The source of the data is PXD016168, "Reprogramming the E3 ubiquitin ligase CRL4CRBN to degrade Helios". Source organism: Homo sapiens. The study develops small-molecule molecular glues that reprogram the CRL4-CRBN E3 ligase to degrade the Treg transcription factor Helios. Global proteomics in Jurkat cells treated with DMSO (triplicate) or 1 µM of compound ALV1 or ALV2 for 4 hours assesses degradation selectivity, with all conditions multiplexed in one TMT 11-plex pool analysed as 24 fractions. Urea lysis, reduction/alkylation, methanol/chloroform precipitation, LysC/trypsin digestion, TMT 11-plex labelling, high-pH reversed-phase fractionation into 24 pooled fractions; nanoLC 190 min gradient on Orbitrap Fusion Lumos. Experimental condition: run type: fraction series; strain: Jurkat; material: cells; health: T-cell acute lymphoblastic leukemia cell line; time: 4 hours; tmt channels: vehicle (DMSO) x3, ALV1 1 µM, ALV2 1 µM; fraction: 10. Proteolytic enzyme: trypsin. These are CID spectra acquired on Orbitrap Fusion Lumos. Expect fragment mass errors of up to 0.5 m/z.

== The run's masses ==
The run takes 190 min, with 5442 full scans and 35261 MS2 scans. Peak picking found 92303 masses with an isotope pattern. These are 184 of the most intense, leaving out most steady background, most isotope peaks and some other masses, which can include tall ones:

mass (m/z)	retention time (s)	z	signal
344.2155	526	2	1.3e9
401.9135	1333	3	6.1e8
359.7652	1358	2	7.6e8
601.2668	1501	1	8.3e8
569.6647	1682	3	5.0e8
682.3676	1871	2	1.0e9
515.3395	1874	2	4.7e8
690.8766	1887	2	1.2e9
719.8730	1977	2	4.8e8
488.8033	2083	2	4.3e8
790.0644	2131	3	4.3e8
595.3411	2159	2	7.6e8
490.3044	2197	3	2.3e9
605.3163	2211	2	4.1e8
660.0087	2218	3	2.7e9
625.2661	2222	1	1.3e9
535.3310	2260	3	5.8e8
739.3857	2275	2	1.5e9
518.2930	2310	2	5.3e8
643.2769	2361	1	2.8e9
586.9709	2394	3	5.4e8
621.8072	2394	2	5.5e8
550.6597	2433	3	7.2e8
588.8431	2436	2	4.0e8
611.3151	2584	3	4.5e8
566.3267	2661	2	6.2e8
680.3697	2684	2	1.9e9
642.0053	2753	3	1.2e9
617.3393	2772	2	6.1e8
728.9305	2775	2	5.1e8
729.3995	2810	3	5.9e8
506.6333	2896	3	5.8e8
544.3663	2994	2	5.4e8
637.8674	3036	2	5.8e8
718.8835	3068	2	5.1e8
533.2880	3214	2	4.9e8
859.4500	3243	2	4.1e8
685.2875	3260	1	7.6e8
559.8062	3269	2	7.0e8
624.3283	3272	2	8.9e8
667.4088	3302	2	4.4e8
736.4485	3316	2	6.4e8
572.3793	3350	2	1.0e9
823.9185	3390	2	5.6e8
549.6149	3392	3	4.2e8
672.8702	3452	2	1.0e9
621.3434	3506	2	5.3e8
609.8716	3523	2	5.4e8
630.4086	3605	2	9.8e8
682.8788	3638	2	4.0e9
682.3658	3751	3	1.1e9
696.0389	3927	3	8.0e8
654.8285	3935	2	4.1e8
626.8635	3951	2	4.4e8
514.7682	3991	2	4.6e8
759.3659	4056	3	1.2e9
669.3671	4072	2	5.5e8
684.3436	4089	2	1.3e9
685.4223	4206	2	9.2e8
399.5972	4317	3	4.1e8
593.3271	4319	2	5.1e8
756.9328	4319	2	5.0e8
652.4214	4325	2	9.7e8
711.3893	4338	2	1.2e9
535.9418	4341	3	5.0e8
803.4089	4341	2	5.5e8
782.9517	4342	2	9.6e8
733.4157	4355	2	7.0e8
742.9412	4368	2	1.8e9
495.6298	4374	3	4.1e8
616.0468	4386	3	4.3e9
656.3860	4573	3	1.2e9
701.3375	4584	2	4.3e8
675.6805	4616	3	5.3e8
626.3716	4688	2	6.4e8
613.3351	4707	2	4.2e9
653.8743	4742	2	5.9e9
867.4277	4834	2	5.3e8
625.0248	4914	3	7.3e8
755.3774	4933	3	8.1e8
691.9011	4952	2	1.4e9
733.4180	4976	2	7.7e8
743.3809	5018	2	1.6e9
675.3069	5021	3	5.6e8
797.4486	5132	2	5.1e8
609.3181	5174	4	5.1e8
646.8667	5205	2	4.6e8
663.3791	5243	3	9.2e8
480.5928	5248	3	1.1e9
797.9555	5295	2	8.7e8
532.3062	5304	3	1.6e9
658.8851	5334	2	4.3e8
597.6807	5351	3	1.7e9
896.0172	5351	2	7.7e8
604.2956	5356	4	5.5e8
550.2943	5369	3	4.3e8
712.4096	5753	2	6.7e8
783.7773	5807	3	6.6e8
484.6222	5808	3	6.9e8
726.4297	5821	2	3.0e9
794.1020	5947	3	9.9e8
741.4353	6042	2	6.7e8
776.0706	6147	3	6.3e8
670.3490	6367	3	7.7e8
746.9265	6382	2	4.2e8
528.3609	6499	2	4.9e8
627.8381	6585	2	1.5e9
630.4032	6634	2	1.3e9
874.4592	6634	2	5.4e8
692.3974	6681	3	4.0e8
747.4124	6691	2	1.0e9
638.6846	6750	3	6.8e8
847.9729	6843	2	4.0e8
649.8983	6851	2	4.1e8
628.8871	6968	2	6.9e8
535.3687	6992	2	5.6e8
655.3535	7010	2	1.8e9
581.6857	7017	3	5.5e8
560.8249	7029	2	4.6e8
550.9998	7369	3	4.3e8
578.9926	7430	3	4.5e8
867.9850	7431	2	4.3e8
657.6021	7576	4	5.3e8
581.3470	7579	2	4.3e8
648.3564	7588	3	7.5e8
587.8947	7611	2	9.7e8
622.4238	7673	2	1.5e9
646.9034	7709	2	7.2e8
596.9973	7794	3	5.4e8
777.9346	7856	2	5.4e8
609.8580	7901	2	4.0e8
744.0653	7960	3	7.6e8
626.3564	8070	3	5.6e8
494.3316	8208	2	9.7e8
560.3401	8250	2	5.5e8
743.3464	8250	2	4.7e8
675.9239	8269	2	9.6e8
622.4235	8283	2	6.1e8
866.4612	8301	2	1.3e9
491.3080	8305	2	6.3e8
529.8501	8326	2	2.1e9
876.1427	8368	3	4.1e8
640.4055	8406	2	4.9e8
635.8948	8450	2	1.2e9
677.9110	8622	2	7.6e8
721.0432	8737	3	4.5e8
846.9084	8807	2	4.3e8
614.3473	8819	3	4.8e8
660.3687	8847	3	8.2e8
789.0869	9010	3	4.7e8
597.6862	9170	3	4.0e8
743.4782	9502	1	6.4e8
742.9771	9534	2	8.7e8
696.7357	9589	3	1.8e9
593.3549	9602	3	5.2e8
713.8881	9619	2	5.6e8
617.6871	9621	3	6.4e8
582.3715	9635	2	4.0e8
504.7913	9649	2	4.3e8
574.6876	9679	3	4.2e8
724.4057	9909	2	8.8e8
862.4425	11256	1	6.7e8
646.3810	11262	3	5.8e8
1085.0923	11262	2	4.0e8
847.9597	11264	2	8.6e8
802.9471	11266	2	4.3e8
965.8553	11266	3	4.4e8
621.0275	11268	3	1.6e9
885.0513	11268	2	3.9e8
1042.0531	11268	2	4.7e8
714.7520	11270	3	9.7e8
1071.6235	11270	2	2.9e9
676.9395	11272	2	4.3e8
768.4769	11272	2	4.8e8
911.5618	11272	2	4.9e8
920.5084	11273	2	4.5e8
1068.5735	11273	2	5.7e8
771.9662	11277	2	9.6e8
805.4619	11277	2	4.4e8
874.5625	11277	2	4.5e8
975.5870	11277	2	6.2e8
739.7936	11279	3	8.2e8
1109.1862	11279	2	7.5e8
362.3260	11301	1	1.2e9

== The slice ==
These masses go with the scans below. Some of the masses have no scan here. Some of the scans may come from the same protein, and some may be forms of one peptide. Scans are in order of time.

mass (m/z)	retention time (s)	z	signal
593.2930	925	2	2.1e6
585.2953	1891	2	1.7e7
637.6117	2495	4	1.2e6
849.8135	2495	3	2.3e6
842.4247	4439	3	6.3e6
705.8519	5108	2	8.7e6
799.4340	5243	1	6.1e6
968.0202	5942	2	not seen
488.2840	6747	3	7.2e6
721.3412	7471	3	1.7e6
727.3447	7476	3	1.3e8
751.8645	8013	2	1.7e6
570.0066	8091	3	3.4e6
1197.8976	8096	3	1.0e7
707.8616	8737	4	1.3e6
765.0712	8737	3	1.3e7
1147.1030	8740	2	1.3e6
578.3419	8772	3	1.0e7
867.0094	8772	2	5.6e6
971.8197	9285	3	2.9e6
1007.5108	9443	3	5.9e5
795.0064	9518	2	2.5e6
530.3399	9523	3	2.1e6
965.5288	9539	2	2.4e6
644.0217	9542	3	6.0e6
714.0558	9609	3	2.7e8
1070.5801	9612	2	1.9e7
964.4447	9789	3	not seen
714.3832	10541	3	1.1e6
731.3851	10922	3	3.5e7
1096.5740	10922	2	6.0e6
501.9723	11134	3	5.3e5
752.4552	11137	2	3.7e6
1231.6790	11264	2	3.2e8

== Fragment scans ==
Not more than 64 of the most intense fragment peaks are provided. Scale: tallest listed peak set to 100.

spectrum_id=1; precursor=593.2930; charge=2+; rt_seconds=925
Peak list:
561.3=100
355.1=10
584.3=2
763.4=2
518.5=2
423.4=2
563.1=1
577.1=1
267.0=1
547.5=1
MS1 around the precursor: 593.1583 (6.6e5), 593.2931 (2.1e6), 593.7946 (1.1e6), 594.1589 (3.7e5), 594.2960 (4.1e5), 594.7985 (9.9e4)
Proposed peptides:
1) [TMT6plex]-EM[Oxidation]QEFTR - 0.60
Protein: HIRA-interacting protein 3 (HIRIP3, Q9BW71), if the peptide is right
Identified fragments:
b4 763.4
precursor-H2O++ 584.3

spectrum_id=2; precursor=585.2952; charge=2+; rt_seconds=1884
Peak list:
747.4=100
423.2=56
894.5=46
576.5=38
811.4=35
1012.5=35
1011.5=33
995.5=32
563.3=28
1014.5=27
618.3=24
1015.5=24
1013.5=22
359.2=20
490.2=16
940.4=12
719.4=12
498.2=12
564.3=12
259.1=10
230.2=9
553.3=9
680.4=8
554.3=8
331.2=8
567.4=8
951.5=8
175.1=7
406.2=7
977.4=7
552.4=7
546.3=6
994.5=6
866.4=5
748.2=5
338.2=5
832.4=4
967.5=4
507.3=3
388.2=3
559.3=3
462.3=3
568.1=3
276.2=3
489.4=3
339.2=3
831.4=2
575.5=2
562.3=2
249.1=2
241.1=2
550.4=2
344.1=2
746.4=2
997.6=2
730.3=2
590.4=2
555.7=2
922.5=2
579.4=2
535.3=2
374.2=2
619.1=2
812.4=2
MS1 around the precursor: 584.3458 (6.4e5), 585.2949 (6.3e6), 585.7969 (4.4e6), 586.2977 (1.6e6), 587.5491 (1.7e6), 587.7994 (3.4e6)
Proposed peptides:
1) [TMT6plex]-EMQEFTR - 0.99
Protein: HIRA-interacting protein 3 (HIRIP3, Q9BW71)
Identified fragments:
y1 175.1
y2 276.2
y3 423.2
y4 552.4
y5 680.4
y6 811.4
b1 359.2
b2 490.2
b3 618.3
b4 747.4
b5 894.5
b6 995.5
y2-NH3 259.1
y4-NH3 535.3
b4-NH3 730.3
b6-H2O 977.4
a1 331.2
a2 462.3
a3 590.4
a4 719.4
a5 866.4
a6 967.5
precursor-H2O++ 576.5
b3 isotope 619.1
b4 isotope 748.2
y6 isotope 812.4

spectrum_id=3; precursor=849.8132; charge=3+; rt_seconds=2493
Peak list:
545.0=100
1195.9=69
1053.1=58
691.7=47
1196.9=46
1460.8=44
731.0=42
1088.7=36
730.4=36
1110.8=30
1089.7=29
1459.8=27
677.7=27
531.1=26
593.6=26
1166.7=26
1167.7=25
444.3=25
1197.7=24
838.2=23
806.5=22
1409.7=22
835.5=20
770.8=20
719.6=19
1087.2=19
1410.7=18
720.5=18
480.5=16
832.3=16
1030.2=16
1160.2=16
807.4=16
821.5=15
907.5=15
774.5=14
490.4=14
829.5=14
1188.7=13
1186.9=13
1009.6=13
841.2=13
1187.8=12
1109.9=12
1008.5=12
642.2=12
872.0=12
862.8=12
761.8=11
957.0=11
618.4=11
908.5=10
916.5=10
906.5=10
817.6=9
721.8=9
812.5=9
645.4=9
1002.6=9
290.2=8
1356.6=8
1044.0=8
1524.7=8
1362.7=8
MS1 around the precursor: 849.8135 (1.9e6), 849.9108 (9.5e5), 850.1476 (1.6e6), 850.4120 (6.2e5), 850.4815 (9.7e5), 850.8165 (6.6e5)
Proposed peptides:
1) [TMT6plex]-VDTGK[TMT6plex]EPPVGTTTSTQNK[TMT6plex] - 0.99
Protein: Transcriptional regulator Kaiso (ZBTB33, Q86T24)
Identified fragments:
y2 490.4
y3 618.4
y5 806.5
y6 907.5
y7 1008.5
y9 1166.7
y11 1362.7
y12 1459.8
y12++ 730.4
y15++ 1002.6
y16++ 1053.1
b2 444.3
b5++ 480.5
b6 1088.7
b6++ 545.0
b7++ 593.6
b9++ 691.7
b11++ 770.8
y6 isotope 908.5
b6 isotope 1089.7

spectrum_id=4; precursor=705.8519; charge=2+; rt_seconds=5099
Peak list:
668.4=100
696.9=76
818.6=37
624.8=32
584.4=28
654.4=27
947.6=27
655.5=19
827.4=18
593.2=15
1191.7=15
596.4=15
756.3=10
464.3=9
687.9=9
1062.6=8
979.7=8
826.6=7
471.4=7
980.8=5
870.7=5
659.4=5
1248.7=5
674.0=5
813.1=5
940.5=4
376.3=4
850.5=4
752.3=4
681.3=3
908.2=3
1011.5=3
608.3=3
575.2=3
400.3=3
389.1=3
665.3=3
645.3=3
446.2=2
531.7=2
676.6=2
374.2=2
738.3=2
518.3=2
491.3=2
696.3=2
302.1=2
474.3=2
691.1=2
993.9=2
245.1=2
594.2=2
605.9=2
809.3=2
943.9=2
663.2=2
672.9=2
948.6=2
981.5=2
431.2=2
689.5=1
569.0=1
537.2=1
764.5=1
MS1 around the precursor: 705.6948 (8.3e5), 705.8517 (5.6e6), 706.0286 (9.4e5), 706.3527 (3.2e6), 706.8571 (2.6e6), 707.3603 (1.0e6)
Proposed peptides:
1) [TMT6plex]-GIAIAYEDEGSG - 0.99
Protein: 2-(3-amino-3-carboxypropyl)histidine synthase subunit 2 (DPH2, Q9BQC3)
Identified fragments:
y5 464.3
y6 593.2
y7 756.3
y8 827.4
y9 940.5
y10 1011.5
b2 400.3
b3 471.4
b4 584.4
b5 655.5
b6 818.6
b7 947.6
b8 1062.6
b9 1191.7
b10 1248.7
y5-H2O 446.2
y6-H2O 575.2
y7-H2O 738.3
y8-H2O 809.3
precursor-H2O++ 696.9
y6 isotope 594.2
b7 isotope 948.6

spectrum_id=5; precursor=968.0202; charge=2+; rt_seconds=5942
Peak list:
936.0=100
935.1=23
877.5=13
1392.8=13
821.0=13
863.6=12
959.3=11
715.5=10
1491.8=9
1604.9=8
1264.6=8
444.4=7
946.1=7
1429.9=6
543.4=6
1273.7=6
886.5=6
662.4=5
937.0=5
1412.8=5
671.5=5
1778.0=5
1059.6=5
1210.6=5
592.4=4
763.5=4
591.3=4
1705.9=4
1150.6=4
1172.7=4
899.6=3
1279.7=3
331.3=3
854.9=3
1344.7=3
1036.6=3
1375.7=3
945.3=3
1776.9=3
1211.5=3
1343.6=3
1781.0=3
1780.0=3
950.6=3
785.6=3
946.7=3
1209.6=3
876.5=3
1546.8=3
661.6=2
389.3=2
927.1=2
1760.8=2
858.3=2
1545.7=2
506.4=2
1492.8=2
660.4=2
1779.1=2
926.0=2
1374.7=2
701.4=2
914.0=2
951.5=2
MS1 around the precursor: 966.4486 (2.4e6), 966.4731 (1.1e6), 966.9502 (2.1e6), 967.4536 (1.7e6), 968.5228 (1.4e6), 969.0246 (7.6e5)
Proposed peptides:
1) [TMT6plex]-TLVQNNC[Carbamidomethyl]LTRPNIY - 0.99
Protein: SWI/SNF complex subunit SMARCC1 (SMARCC1, Q92922)
Identified fragments:
y4 506.4
y5 662.4
y6 763.5
y7 876.5
y8 1036.6
y9 1150.6
y10 1264.6
y11 1392.8
y12 1491.8
y13 1604.9
b1 331.3
b2 444.4
b3 543.4
b4 671.5
b5 785.6
b6 899.6
b7 1059.6
b8 1172.7
b9 1273.7
b10 1429.9
b10++ 715.5
b12++ 821.0
b13++ 877.5
y11-H2O 1374.7
y11-NH3 1375.7
b10-NH3 1412.8
precursor-H2O++ 959.3
y12 isotope 1492.8

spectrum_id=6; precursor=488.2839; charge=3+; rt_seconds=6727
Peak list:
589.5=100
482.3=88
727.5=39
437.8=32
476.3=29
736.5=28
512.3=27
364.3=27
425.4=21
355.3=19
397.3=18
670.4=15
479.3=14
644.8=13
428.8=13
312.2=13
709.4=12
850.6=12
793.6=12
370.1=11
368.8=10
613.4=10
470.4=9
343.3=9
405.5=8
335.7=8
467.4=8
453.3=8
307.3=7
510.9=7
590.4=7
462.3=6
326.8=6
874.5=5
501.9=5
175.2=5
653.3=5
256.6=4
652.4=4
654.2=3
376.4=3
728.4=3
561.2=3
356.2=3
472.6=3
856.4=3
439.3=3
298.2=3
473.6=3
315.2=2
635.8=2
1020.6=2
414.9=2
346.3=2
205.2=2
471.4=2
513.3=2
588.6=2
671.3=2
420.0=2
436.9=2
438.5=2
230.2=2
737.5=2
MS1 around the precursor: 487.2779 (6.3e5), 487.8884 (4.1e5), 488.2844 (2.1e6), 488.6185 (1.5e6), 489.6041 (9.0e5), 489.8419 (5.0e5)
Proposed peptides:
1) [TMT6plex]-LFVFGGTSIHR - 0.99
Protein: Kelch-like protein 25 (KLHL25, Q9H0H3)
Identified fragments:
y1 175.2
y2 312.2
y3 425.4
y4 512.3
y5 613.4
y5++ 307.3
y6 670.4
y6++ 335.7
y7 727.5
y7++ 364.3
y8 874.5
y8++ 437.8
b1 343.3
b3 589.5
b4 736.5
b5 793.6
b5++ 397.3
b6 850.6
b7++ 476.3
b10++ 644.8
y6-H2O 652.4
y7-H2O 709.4
y7-H2O++ 355.3
y8-H2O++ 428.8
b7-H2O++ 467.4
b8-H2O 1020.6
b8-H2O++ 510.9
a1 315.2
a2 462.3
b4++ or y10-NH3+++ 368.8
precursor-H2O+++ 482.3
y4 isotope 513.3
b3 isotope 590.4
y6 isotope 671.3
y7 isotope 728.4
b4 isotope 737.5

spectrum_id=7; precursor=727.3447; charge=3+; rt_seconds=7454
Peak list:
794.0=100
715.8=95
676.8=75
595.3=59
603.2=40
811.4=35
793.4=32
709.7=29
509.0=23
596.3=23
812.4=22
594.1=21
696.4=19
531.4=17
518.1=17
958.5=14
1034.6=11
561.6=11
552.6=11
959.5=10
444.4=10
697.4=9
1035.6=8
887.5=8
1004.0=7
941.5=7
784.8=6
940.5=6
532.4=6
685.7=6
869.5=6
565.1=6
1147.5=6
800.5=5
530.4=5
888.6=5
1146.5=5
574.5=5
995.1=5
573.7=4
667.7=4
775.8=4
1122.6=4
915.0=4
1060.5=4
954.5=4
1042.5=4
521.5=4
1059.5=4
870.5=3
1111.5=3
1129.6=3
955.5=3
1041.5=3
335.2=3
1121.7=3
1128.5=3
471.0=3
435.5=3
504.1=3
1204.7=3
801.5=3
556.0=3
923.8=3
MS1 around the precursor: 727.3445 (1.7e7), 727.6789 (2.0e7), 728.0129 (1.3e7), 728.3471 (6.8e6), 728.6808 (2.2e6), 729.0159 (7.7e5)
Proposed peptides:
1) [TMT6plex]-TLSPGDSFSTFDTPYC[Carbamidomethyl]R - 0.99
Protein: Omega-amidase NIT2 (NIT2, Q9NQR4)
Identified fragments:
y2 335.2
y4 595.3
y5 696.4
y6 811.4
y7 958.5
y8 1059.5
y8++ 530.4
y9 1146.5
b2 444.4
b3 531.4
b6 800.5
b7 887.5
b8 1034.6
b8++ 518.1
b9 1121.7
b9++ 561.6
b13++ 793.4
y7-H2O 940.5
y8-H2O 1041.5
y8-NH3 1042.5
y9-H2O 1128.5
y9-NH3 1129.6
b8-H2O++ 509.0
b9-H2O++ 552.6
b10-H2O 1204.7
b10-H2O++ 603.2
b3 isotope 532.4
y4 isotope 596.3
y5 isotope 697.4
b6 isotope 801.5
y6 isotope 812.4
b7 isotope 888.6
y7 isotope 959.5
b8 isotope 1035.6

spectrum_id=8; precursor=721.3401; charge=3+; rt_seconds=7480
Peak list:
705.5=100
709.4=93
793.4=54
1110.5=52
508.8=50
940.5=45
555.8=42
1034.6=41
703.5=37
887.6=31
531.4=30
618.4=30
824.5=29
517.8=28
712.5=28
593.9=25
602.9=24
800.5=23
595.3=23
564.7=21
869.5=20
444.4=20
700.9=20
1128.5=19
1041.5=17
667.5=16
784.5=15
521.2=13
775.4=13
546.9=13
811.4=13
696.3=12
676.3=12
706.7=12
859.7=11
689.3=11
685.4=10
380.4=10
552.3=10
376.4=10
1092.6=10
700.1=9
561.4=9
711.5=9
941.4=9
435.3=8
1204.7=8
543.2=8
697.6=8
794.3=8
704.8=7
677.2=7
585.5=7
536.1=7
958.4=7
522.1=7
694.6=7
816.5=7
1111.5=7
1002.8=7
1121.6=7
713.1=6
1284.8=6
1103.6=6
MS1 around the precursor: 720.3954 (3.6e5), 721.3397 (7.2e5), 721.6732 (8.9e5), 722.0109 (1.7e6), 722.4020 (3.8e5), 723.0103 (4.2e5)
Proposed peptides: unknown

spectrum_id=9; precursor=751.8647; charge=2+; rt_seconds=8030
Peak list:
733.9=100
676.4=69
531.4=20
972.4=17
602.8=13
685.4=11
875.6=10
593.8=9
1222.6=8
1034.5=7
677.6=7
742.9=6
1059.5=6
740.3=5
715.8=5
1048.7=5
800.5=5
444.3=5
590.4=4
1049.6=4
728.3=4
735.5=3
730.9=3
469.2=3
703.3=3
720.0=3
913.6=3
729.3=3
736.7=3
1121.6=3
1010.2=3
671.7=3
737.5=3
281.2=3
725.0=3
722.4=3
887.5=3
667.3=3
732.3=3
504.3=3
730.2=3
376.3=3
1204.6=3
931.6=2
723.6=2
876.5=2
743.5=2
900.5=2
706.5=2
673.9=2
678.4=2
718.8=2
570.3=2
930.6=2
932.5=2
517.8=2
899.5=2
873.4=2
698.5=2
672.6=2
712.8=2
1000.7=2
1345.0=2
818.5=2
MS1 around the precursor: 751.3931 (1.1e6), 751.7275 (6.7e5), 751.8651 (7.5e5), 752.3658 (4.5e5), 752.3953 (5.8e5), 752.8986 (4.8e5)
Against scan 7, the neutral mass is about 677.30 Da lighter. Shared peaks include that scan's b2, b3, b6, b7, b8 and b9. Moved by the same mass: that scan's y7 to 281.2 (y2 here), y9 to 469.2 (y4 here).
Proposed peptides:
1) [TMT6plex]-TLSPGDSFSTFD - 0.99
Protein: Omega-amidase NIT2 (NIT2, Q9NQR4)
Identified fragments:
y2 281.2
y4 469.2
y6 703.3
y9 972.4
y10 1059.5
b2 444.3
b3 531.4
b5 685.4
b6 800.5
b7 887.5
b8 1034.5
b9 1121.6
b10 1222.6
b10-H2O 1204.6
precursor-H2O++ 742.9

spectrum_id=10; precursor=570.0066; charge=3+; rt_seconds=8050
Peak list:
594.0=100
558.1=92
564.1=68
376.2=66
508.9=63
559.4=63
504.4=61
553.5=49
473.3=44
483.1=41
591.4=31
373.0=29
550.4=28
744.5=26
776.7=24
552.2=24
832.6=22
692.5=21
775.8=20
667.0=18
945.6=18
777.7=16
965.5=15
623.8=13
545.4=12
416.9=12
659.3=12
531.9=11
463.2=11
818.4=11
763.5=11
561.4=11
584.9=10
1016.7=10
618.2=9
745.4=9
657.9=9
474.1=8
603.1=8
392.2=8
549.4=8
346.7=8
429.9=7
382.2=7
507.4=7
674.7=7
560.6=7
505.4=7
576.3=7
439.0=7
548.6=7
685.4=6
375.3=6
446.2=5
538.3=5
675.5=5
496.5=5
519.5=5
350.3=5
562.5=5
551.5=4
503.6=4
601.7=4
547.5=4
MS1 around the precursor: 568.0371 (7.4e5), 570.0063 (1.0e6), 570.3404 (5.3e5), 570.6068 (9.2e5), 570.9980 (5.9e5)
Proposed peptides:
1) [TMT6plex]-NVELFIATSQK[TMT6plex] - 0.99
Protein: Condensin-2 complex subunit H2 (NCAPH2, Q6IBW4)
Identified fragments:
y1 376.2
y2 504.4
y3 591.4
y4 692.5
y4++ 346.7
y5 763.5
y5++ 382.2
y6++ 439.0
b4 685.4
b5 832.6
b5++ 416.9
b6 945.6
b6++ 473.3
b7 1016.7
b7++ 508.9
b9++ 603.1
b10++ 667.0
b8-H2O++ 550.4
b9-H2O++ 594.0
b10-H2O++ 657.9
precursor-H2O+++ 564.1
y2 isotope 505.4

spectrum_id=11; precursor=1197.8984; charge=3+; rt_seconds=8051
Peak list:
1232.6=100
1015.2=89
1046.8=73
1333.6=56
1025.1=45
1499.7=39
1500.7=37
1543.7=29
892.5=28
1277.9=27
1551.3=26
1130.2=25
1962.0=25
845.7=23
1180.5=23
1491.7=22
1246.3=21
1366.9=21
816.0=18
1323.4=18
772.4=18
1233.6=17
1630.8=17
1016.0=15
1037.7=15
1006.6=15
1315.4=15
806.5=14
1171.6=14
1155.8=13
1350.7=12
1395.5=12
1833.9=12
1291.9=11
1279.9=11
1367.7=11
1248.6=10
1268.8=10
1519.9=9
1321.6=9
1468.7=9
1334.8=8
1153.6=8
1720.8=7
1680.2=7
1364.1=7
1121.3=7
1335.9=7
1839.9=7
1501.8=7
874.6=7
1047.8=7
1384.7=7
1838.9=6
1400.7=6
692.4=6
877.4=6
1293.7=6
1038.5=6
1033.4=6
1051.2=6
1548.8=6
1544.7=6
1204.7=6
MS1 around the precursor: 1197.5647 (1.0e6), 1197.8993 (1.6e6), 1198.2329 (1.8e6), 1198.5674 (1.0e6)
Proposed peptides:
1) [TMT6plex]-MELTSTPSQESAGGDLQSPLTPESINGTDDER - 0.90
Protein: Homer protein homolog 1 (HOMER1, Q86YM7)
Identified fragments:
y6 692.4
y7 806.5
y9 1006.6
y11 1232.6
y12 1333.6
y14 1543.7
y14++ 772.4
y15 1630.8
y15++ 816.0
y20++ 1051.2
y26++ 1350.7
b6 892.5
b9 1204.7
b12 1491.7
b13 1548.8
b15 1720.8
b16 1833.9
b17 1962.0
b18++ 1025.1
b21++ 1180.5
b6-H2O 874.6
b21-H2O++ 1171.6
b25-H2O++ 1384.7
y22++ or b20++ 1130.2
y11 isotope 1233.6
y12 isotope 1334.8
y14 isotope 1544.7

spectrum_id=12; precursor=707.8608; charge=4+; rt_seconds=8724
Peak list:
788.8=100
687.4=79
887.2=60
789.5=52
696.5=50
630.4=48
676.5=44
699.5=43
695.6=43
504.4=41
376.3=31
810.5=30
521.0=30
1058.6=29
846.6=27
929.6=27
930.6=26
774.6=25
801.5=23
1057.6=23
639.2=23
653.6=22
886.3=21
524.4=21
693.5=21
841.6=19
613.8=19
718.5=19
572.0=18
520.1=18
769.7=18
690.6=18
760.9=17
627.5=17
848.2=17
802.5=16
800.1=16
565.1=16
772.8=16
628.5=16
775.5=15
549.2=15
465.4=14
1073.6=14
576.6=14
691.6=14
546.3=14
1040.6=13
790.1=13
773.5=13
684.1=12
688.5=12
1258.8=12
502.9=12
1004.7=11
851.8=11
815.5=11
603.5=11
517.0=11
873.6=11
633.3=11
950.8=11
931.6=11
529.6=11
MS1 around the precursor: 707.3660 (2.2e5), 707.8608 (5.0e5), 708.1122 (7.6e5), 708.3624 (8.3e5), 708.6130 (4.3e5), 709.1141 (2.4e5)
Proposed peptides:
1) [TMT6plex]-NDQFGLSHFNWPVQGANYHVLR - 0.90
Protein: Uncharacterized protein C15orf61 (C15orf61, A6NNL5)
Identified fragments:
y4 524.4
y5 687.4
y6 801.5
y8 929.6
y8++ 465.4
y9 1057.6
y9++ 529.6
y11++ 627.5
y18+++ 699.5
b8++ 565.1
b10++ 695.6
b11++ 788.8
b14++ 950.8
y9-NH3 1040.6
y5 isotope 688.5

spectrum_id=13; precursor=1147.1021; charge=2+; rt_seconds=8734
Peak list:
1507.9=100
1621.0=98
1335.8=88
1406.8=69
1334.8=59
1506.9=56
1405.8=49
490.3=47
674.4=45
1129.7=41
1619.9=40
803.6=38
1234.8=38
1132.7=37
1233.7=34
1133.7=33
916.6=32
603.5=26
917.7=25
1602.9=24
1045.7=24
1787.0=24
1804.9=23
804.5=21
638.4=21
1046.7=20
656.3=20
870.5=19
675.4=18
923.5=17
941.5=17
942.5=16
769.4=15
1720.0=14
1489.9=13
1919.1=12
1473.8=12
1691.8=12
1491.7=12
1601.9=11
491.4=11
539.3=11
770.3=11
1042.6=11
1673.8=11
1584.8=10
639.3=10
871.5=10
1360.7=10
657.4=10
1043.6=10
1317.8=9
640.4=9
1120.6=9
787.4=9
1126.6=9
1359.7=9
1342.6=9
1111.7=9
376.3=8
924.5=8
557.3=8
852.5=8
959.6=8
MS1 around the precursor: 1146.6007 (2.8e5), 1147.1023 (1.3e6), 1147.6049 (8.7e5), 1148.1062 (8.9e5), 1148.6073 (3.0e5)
Proposed peptides:
1) ETEGGTVLTATTSELEAINK[TMT6plex] - 0.99
Protein: Structural maintenance of chromosomes protein 3 (SMC3, Q9UQE7)
Identified fragments:
y1 376.3
y2 490.3
y3 603.5
y5 803.6
y6 916.6
y7 1045.7
y8 1132.7
y9 1233.7
y10 1334.8
y11 1405.8
y12 1506.9
y13 1619.9
b8 787.4
b10 959.6
y10-NH3 1317.8
y12-NH3 1489.9
b6-H2O 557.3
b7-H2O 656.3
b8-H2O 769.4
b9-H2O 870.5
b10-H2O 941.5
b11-H2O 1042.6
b14-H2O 1359.7
b7 or y4 674.4
b16-H2O or y13-H2O 1601.9
y2 isotope 491.4
b7-H2O isotope 657.4
y5 isotope 804.5
b9-H2O isotope 871.5
y7 isotope 1046.7
y8 isotope 1133.7

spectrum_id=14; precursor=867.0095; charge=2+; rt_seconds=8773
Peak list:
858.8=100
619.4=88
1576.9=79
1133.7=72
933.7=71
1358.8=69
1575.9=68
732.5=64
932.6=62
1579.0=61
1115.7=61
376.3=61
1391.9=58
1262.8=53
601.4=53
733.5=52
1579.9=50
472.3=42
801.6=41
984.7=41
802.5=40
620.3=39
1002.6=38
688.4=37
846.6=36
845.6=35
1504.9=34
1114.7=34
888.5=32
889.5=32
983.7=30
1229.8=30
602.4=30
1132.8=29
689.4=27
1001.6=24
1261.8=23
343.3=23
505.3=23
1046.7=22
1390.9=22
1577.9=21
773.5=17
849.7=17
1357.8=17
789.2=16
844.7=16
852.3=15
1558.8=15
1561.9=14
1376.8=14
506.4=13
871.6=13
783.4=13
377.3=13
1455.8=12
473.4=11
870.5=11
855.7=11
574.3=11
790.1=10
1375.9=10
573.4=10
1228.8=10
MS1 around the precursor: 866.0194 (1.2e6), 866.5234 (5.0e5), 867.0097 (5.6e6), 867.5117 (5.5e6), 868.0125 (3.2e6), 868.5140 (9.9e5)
Proposed peptides:
1) [TMT6plex]-LEESLSIINEK[TMT6plex] - 0.99
Protein: Protein phosphatase 1 regulatory subunit 21 (PPP1R21, Q6ZMI0)
Identified fragments:
y1 376.3
y2 505.3
y3 619.4
y4 732.5
y5 845.6
y6 932.6
y8 1132.8
y9 1261.8
y10 1390.9
b1 343.3
b2 472.3
b3 601.4
b4 688.4
b5 801.6
b6 888.5
b7 1001.6
b8 1114.7
b9 1228.8
b10 1357.8
b5-H2O 783.4
b6-H2O 870.5
b7-H2O 983.7
a3 573.4
a5 773.5
y1 isotope 377.3
b2 isotope 473.4
y3 isotope 620.3

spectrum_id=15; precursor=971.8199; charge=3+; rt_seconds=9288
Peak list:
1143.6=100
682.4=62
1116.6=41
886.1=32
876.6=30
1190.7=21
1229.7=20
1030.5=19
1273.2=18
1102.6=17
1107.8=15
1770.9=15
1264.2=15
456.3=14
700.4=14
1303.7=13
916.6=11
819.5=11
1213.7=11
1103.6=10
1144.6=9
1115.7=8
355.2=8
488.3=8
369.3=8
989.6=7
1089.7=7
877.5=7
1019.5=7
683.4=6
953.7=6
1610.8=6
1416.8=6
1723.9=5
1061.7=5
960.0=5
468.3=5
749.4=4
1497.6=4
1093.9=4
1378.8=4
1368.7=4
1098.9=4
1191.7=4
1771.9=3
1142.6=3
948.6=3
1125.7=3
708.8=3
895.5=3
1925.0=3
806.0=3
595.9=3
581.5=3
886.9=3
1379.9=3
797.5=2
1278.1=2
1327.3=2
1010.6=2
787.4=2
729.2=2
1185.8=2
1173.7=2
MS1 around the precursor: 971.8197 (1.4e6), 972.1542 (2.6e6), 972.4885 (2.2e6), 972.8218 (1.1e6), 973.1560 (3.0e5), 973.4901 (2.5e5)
Proposed peptides:
1) [TMT6plex]-EEPDSENIPQELLSNLGHPESPPR - 0.99
Protein: S-phase kinase-associated protein 2 (SKP2, Q13309)
Identified fragments:
y3 369.3
y4 456.3
y6 682.4
y7 819.5
y8 876.6
y9 989.6
y10 1103.6
y11 1190.7
y11++ 595.9
y12 1303.7
y13 1416.8
y13++ 708.8
y16 1770.9
y16++ 886.1
y22++ 1213.7
y23++ 1278.1
b2 488.3
b4 700.4
b5 787.4
b6 916.6
b7 1030.5
b8 1143.6
b10 1368.7
b11 1497.6
b12 1610.8
b12++ 806.0
b13 1723.9
b15 1925.0
b16++ 1019.5
b18++ 1116.6
b20++ 1229.7
b21++ 1273.2
y11-NH3 1173.7
b8-H2O 1125.7
b16-H2O++ 1010.6
b21-H2O++ 1264.2
a8 1115.7
y20++ or b18-H2O++ 1107.8
y6 isotope 683.4
y8 isotope 877.5
b8 isotope 1144.6
y11 isotope 1191.7
y16 isotope 1771.9

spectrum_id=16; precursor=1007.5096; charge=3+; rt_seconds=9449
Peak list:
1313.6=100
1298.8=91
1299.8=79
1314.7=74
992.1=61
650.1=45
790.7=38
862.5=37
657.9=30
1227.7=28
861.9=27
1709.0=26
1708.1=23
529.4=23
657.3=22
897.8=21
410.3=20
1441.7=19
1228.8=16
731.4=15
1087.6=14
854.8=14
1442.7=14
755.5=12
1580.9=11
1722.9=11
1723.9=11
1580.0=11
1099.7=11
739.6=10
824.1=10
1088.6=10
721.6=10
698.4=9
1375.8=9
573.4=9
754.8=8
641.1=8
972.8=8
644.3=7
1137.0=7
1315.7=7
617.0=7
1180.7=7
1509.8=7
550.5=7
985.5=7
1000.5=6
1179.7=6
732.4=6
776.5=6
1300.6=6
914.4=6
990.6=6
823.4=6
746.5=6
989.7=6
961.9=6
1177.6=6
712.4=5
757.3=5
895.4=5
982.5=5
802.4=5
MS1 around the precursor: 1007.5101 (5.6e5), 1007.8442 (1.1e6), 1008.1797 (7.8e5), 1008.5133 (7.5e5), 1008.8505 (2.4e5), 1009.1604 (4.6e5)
Proposed peptides:
1) [TMT6plex]-WIPLSSDAQAPLAQPESPTASAGDEPR - 0.99
Protein: OTU domain-containing protein 7B (OTUD7B, Q6GQQ9)
Identified fragments:
y5 573.4
y6 644.3
y7 731.4
y8 802.4
y10 1000.5
y11 1087.6
y13 1313.6
y13++ 657.3
y14 1441.7
y17 1722.9
y17++ 861.9
y18++ 897.8
b2 529.4
b4 739.6
b8 1099.7
b9 1227.7
b10 1298.8
b10++ 650.1
b11++ 698.4
b13 1580.0
b13++ 790.7
b14 1708.1
b14++ 854.8
y10-H2O 982.5
y14-H2O++ 712.4
y14++ or b4-H2O 721.6
y7 isotope 732.4
y11 isotope 1088.6
b9 isotope 1228.8
b10 isotope 1299.8
y13 isotope 1314.7
y14 isotope 1442.7
b13 isotope 1580.9
b14 isotope 1709.0
y17 isotope 1723.9

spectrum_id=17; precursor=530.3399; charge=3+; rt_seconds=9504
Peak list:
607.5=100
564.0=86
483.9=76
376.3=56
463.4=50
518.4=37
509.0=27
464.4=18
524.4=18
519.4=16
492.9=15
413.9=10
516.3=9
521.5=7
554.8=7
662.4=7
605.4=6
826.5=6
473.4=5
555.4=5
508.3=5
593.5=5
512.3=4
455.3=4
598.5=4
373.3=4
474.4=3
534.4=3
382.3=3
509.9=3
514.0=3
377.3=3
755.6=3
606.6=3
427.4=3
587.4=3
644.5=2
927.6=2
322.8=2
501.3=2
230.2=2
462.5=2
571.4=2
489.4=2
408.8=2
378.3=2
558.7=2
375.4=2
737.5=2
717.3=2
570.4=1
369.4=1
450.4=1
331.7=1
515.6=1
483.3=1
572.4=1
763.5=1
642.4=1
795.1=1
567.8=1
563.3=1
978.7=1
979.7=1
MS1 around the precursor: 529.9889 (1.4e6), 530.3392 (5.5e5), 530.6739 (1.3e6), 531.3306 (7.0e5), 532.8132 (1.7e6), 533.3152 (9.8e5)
Proposed peptides:
1) [TMT6plex]-ILVSLATGAASK[TMT6plex] - 0.99
Protein: Meiosis regulator and mRNA stability factor 1 (MARF1, Q9Y4F3)
Identified fragments:
y1 376.3
y2 463.4
y3 534.4
y4 605.4
y5 662.4
y6 763.5
y6++ 382.3
b3 555.4
b5 755.6
b6 826.5
b6++ 413.9
b7 927.6
b8++ 492.9
b10++ 564.0
b11++ 607.5
y3-H2O 516.3
y4-H2O 587.4
y5-H2O 644.5
y6-H2O++ 373.3
y9-H2O++ 509.0
b7-H2O++ 455.3
b8-H2O++ 483.9
b11-H2O++ 598.5
precursor-H2O+++ 524.4
y1 isotope 377.3
y4 isotope 606.6

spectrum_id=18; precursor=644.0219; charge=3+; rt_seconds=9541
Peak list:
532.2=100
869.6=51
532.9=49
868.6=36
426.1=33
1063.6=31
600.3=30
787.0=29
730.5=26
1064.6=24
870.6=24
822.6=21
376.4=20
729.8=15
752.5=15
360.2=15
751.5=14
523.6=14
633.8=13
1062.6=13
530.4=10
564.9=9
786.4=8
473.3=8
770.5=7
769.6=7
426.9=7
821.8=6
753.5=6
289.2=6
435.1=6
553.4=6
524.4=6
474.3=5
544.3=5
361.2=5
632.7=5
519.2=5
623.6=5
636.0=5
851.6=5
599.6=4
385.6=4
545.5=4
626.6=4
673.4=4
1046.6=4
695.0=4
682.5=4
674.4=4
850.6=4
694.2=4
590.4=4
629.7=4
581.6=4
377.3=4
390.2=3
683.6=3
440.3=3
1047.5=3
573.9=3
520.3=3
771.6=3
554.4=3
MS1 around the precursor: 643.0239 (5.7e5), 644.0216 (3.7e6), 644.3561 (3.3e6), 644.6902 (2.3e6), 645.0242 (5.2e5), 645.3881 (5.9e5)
Proposed peptides:
1) [TMT6plex]-PLLESVPYEEALANR - 0.99
Protein: Protein phosphatase 1 regulatory subunit 21 (PPP1R21, Q6ZMI0)
Identified fragments:
y2 289.2
y3 360.2
y4 473.3
y5 544.3
y6 673.4
y9 1062.6
y9++ 532.2
b2 440.3
b3 553.4
b4 682.5
b5 769.6
b6 868.6
b8++ 564.9
b11++ 729.8
b5-H2O 751.5
b6-H2O 850.6
b14-H2O++ 869.6
y3 isotope 361.2

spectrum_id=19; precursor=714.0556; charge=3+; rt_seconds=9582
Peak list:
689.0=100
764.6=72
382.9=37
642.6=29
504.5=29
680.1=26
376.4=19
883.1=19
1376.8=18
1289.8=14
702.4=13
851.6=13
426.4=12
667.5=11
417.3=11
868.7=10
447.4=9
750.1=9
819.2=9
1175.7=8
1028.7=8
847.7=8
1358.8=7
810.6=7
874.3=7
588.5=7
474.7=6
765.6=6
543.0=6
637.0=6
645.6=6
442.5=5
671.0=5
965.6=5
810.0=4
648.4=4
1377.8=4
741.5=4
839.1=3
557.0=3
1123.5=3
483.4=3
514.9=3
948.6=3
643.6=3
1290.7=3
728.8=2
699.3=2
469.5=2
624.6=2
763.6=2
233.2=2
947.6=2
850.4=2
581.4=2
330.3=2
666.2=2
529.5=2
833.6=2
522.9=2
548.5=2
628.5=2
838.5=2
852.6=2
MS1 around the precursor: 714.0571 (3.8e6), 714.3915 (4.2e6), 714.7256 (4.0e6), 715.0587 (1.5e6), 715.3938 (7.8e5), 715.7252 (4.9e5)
Proposed peptides:
1) [TMT6plex]-IVSLPEC[Carbamidomethyl]FNSPYGAK[TMT6plex] - 0.99
Protein: Omega-amidase NIT2 (NIT2, Q9NQR4)
Identified fragments:
y1 376.4
y2 447.4
y3 504.5
y4 667.5
y5 764.6
y5++ 382.9
y6 851.6
y6++ 426.4
y7 965.6
y7++ 483.4
y8++ 557.0
y11++ 750.1
b2 442.5
b3 529.5
b4 642.6
b6 868.7
b7 1028.7
b7++ 514.9
b8 1175.7
b8++ 588.5
b9 1289.8
b9++ 645.6
b10 1376.8
b10++ 689.0
b12++ 819.2
b13++ 847.7
b14++ 883.1
y7-NH3 948.6
b4-H2O 624.6
b10-H2O 1358.8
b10-H2O++ 680.1
b4 isotope 643.6
y5 isotope 765.6
y6 isotope 852.6
b9 isotope 1290.7
b10 isotope 1377.8

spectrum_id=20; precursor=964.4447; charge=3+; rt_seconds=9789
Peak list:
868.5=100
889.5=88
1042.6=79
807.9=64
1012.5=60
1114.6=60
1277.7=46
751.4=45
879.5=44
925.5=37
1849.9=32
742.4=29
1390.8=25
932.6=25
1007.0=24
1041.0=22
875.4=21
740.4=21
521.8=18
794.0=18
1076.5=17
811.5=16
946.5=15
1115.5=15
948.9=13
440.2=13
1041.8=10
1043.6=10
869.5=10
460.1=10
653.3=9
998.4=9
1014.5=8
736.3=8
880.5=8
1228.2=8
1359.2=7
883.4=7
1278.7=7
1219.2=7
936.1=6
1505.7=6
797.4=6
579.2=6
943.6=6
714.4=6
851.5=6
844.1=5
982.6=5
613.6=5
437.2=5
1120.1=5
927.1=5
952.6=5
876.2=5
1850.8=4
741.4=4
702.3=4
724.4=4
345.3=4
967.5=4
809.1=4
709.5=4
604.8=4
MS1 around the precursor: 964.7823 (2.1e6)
Proposed peptides:
1) [TMT6plex]-DFSYHYPSC[Carbamidomethyl]DLYFVGASSEVYR - 0.99
Protein: Nucleolar protein 10 (NOL10, Q9BSC4)
Identified fragments:
y3 437.2
y5 653.3
y6 740.4
y7 811.5
y8 868.5
y9 967.5
y10 1114.6
y12 1390.8
y13 1505.7
y16 1849.9
y16++ 925.5
y17++ 1007.0
b1 345.3
b3 579.2
b4 742.4
b5 879.5
b5++ 440.2
b6 1042.6
b6++ 521.8
b10++ 751.4
b11++ 807.9
b12++ 889.5
b14++ 1012.5
b15++ 1041.0
b16++ 1076.5
b17++ 1120.1
b19++ 1228.2
b21++ 1359.2
b4-H2O 724.4
b19-H2O++ 1219.2
a4 714.4
a6 1014.5
y11 or b20++ 1277.7
y6 isotope 741.4
y8 isotope 869.5
b6 isotope 1043.6
y10 isotope 1115.5
y16 isotope 1850.8

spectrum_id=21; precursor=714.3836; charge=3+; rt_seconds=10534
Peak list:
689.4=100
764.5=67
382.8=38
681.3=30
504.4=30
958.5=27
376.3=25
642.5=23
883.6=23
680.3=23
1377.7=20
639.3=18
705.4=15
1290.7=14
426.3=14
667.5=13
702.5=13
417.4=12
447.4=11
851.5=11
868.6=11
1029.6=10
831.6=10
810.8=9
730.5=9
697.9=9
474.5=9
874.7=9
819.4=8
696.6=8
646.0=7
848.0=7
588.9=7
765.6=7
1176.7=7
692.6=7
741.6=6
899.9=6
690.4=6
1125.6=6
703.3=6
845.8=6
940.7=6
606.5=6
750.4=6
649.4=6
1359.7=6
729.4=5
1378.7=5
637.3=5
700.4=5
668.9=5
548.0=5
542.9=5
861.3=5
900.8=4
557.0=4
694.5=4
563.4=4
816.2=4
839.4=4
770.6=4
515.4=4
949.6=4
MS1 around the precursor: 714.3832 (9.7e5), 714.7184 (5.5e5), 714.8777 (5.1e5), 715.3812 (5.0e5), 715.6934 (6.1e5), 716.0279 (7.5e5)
Against scan 19, this peptide measures about 0.98 Da heavier. Recurring here: scan 19's y2, y3, y4, y5, y5++, y6, y6++ and y11++.
Proposed peptides:
1) [TMT6plex]-IVSLPEC[Carbamidomethyl]FN[Deamidated]SPYGAK[TMT6plex] - 0.60
Protein: Omega-amidase NIT2 (NIT2, Q9NQR4), if the peptide is right
Identified fragments:
y1 376.3
y2 447.4
y3 504.4
y4 667.5
y5 764.5
y5++ 382.8
y6 851.5
y6++ 426.3
y11++ 750.4
y14++ 899.9
b4 642.5
b6 868.6
b9 1290.7
b9++ 646.0
b10 1377.7
b10++ 689.4
b12++ 819.4
b13++ 848.0
b14++ 883.6
y4-H2O 649.4
b10-H2O 1359.7
b10-H2O++ 680.3
b14-H2O++ 874.7
y5 isotope 765.6
b10 isotope 1378.7

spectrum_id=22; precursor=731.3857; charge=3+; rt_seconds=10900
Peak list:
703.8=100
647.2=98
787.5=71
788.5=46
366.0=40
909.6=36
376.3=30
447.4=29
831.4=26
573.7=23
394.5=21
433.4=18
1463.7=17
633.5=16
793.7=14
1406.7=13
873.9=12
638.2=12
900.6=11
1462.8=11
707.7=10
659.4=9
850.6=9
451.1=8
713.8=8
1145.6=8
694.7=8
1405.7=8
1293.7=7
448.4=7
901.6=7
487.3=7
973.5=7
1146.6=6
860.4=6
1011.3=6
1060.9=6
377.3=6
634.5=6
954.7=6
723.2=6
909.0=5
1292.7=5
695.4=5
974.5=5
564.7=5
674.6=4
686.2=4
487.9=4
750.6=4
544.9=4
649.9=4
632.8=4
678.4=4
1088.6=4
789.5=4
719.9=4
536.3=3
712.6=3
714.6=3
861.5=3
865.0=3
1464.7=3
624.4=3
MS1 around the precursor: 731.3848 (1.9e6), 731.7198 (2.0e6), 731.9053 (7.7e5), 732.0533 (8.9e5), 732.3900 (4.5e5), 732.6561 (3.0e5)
Proposed peptides:
1) [TMT6plex]-ENDASNIDGFLGPWAK[TMT6plex] - 0.99
Protein: Pre-mRNA-processing factor 17 (CDC40, O60508)
Identified fragments:
y1 376.3
y2 447.4
y3 633.5
y4++ 366.0
y5 787.5
y5++ 394.5
y6 900.6
y6++ 451.1
b4 659.4
b6 860.4
b7 973.5
b8 1088.6
b9 1145.6
b9++ 573.7
b10 1292.7
b10++ 647.2
b11 1405.7
b11++ 703.8
b12 1462.8
y4-H2O 712.6
y1 isotope 377.3
y2 isotope 448.4
y3 isotope 634.5
y5 isotope 788.5
b6 isotope 861.5
y6 isotope 901.6
b7 isotope 974.5
b9 isotope 1146.6

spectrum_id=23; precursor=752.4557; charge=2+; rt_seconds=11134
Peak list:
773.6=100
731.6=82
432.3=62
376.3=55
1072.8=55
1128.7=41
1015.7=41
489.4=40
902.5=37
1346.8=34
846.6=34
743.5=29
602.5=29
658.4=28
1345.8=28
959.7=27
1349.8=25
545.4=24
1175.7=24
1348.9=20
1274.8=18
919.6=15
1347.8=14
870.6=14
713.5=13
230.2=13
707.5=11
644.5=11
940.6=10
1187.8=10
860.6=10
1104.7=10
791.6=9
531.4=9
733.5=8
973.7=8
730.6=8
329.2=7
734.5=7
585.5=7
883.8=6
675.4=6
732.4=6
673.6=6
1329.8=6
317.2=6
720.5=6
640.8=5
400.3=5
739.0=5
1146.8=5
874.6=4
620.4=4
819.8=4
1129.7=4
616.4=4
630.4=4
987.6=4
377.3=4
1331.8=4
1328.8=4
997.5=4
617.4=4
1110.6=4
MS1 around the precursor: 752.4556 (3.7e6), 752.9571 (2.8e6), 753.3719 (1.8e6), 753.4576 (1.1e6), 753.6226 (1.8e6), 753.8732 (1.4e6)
Proposed peptides:
1) [TMT6plex]-SDLLDELIK[TMT6plex] - 0.99
Protein: Transcriptional regulator Kaiso (ZBTB33, Q86T24)
Identified fragments:
y1 376.3
y2 489.4
y3 602.5
y4 731.6
y5 846.6
y6 959.7
y7 1072.8
y8 1187.8
b1 317.2
b2 432.3
b3 545.4
b4 658.4
b5 773.6
b6 902.5
b7 1015.7
b8 1128.7
y4-H2O 713.5
b7-H2O 997.5
b8-H2O 1110.6
a4 630.4
a6 874.6
a7 987.6
precursor-H2O++ 743.5
y1 isotope 377.3
y4 isotope 732.4
b8 isotope 1129.7

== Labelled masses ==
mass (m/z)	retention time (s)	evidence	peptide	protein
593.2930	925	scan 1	[TMT6plex]-EM[Oxidation]QEFTR (uncertain)	HIRIP3, if the peptide is right
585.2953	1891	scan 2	[TMT6plex]-EMQEFTR	HIRIP3
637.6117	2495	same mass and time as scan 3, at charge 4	[TMT6plex]-VDTGK[TMT6plex]EPPVGTTTSTQNK[TMT6plex]	ZBTB33
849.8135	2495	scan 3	[TMT6plex]-VDTGK[TMT6plex]EPPVGTTTSTQNK[TMT6plex]	ZBTB33
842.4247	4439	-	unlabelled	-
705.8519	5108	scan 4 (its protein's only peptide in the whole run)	[TMT6plex]-GIAIAYEDEGSG	DPH2 (rests on one peptide)
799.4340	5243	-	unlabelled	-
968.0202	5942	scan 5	[TMT6plex]-TLVQNNC[Carbamidomethyl]LTRPNIY	SMARCC1
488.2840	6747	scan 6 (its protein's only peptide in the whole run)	[TMT6plex]-LFVFGGTSIHR	KLHL25 (rests on one peptide)
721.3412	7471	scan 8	unlabelled	-
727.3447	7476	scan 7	[TMT6plex]-TLSPGDSFSTFDTPYC[Carbamidomethyl]R	NIT2
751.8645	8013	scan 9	[TMT6plex]-TLSPGDSFSTFD	NIT2
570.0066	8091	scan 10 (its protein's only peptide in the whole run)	[TMT6plex]-NVELFIATSQK[TMT6plex]	NCAPH2 (rests on one peptide)
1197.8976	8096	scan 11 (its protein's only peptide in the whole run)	[TMT6plex]-MELTSTPSQESAGGDLQSPLTPESINGTDDER	HOMER1 (rests on one peptide)
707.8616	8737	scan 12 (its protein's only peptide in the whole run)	[TMT6plex]-NDQFGLSHFNWPVQGANYHVLR	C15orf61 (rests on one peptide)
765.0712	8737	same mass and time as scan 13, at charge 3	ETEGGTVLTATTSELEAINK[TMT6plex]	SMC3
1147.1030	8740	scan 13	ETEGGTVLTATTSELEAINK[TMT6plex]	SMC3
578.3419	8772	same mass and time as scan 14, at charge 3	[TMT6plex]-LEESLSIINEK[TMT6plex]	PPP1R21
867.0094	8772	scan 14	[TMT6plex]-LEESLSIINEK[TMT6plex]	PPP1R21
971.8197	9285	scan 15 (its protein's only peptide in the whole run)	[TMT6plex]-EEPDSENIPQELLSNLGHPESPPR	SKP2 (rests on one peptide)
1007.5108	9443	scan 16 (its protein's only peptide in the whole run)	[TMT6plex]-WIPLSSDAQAPLAQPESPTASAGDEPR	OTUD7B (rests on one peptide)
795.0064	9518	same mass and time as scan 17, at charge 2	[TMT6plex]-ILVSLATGAASK[TMT6plex]	MARF1
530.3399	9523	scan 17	[TMT6plex]-ILVSLATGAASK[TMT6plex]	MARF1
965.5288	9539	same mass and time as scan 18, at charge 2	[TMT6plex]-PLLESVPYEEALANR	PPP1R21
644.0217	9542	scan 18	[TMT6plex]-PLLESVPYEEALANR	PPP1R21
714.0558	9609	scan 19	[TMT6plex]-IVSLPEC[Carbamidomethyl]FNSPYGAK[TMT6plex]	NIT2
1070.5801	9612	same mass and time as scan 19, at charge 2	[TMT6plex]-IVSLPEC[Carbamidomethyl]FNSPYGAK[TMT6plex]	NIT2
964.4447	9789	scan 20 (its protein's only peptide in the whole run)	[TMT6plex]-DFSYHYPSC[Carbamidomethyl]DLYFVGASSEVYR	NOL10 (rests on one peptide)
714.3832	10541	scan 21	[TMT6plex]-IVSLPEC[Carbamidomethyl]FN[Deamidated]SPYGAK[TMT6plex] (uncertain)	NIT2, if the peptide is right
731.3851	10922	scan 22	[TMT6plex]-ENDASNIDGFLGPWAK[TMT6plex]	CDC40
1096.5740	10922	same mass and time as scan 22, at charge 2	[TMT6plex]-ENDASNIDGFLGPWAK[TMT6plex]	CDC40
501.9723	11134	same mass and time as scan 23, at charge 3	[TMT6plex]-SDLLDELIK[TMT6plex]	ZBTB33
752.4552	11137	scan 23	[TMT6plex]-SDLLDELIK[TMT6plex]	ZBTB33
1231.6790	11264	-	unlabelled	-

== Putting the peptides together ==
- Scans 3 and 23: 2 peptides of Transcriptional regulator Kaiso (ZBTB33, Q86T24). These scans cover residues 95-103 and 619-636 of its 672 residues.
- Scans 7, 9 and 19: 3 peptides of Omega-amidase NIT2 (NIT2, Q9NQR4). These scans cover residues 38-52 and 131-147 of its 276 residues. Scan 21 may belong here too.
- Scans 14 and 18: 2 peptides of Protein phosphatase 1 regulatory subunit 21 (PPP1R21, Q6ZMI0). These scans cover residues 215-225 and 534-548 of its 780 residues.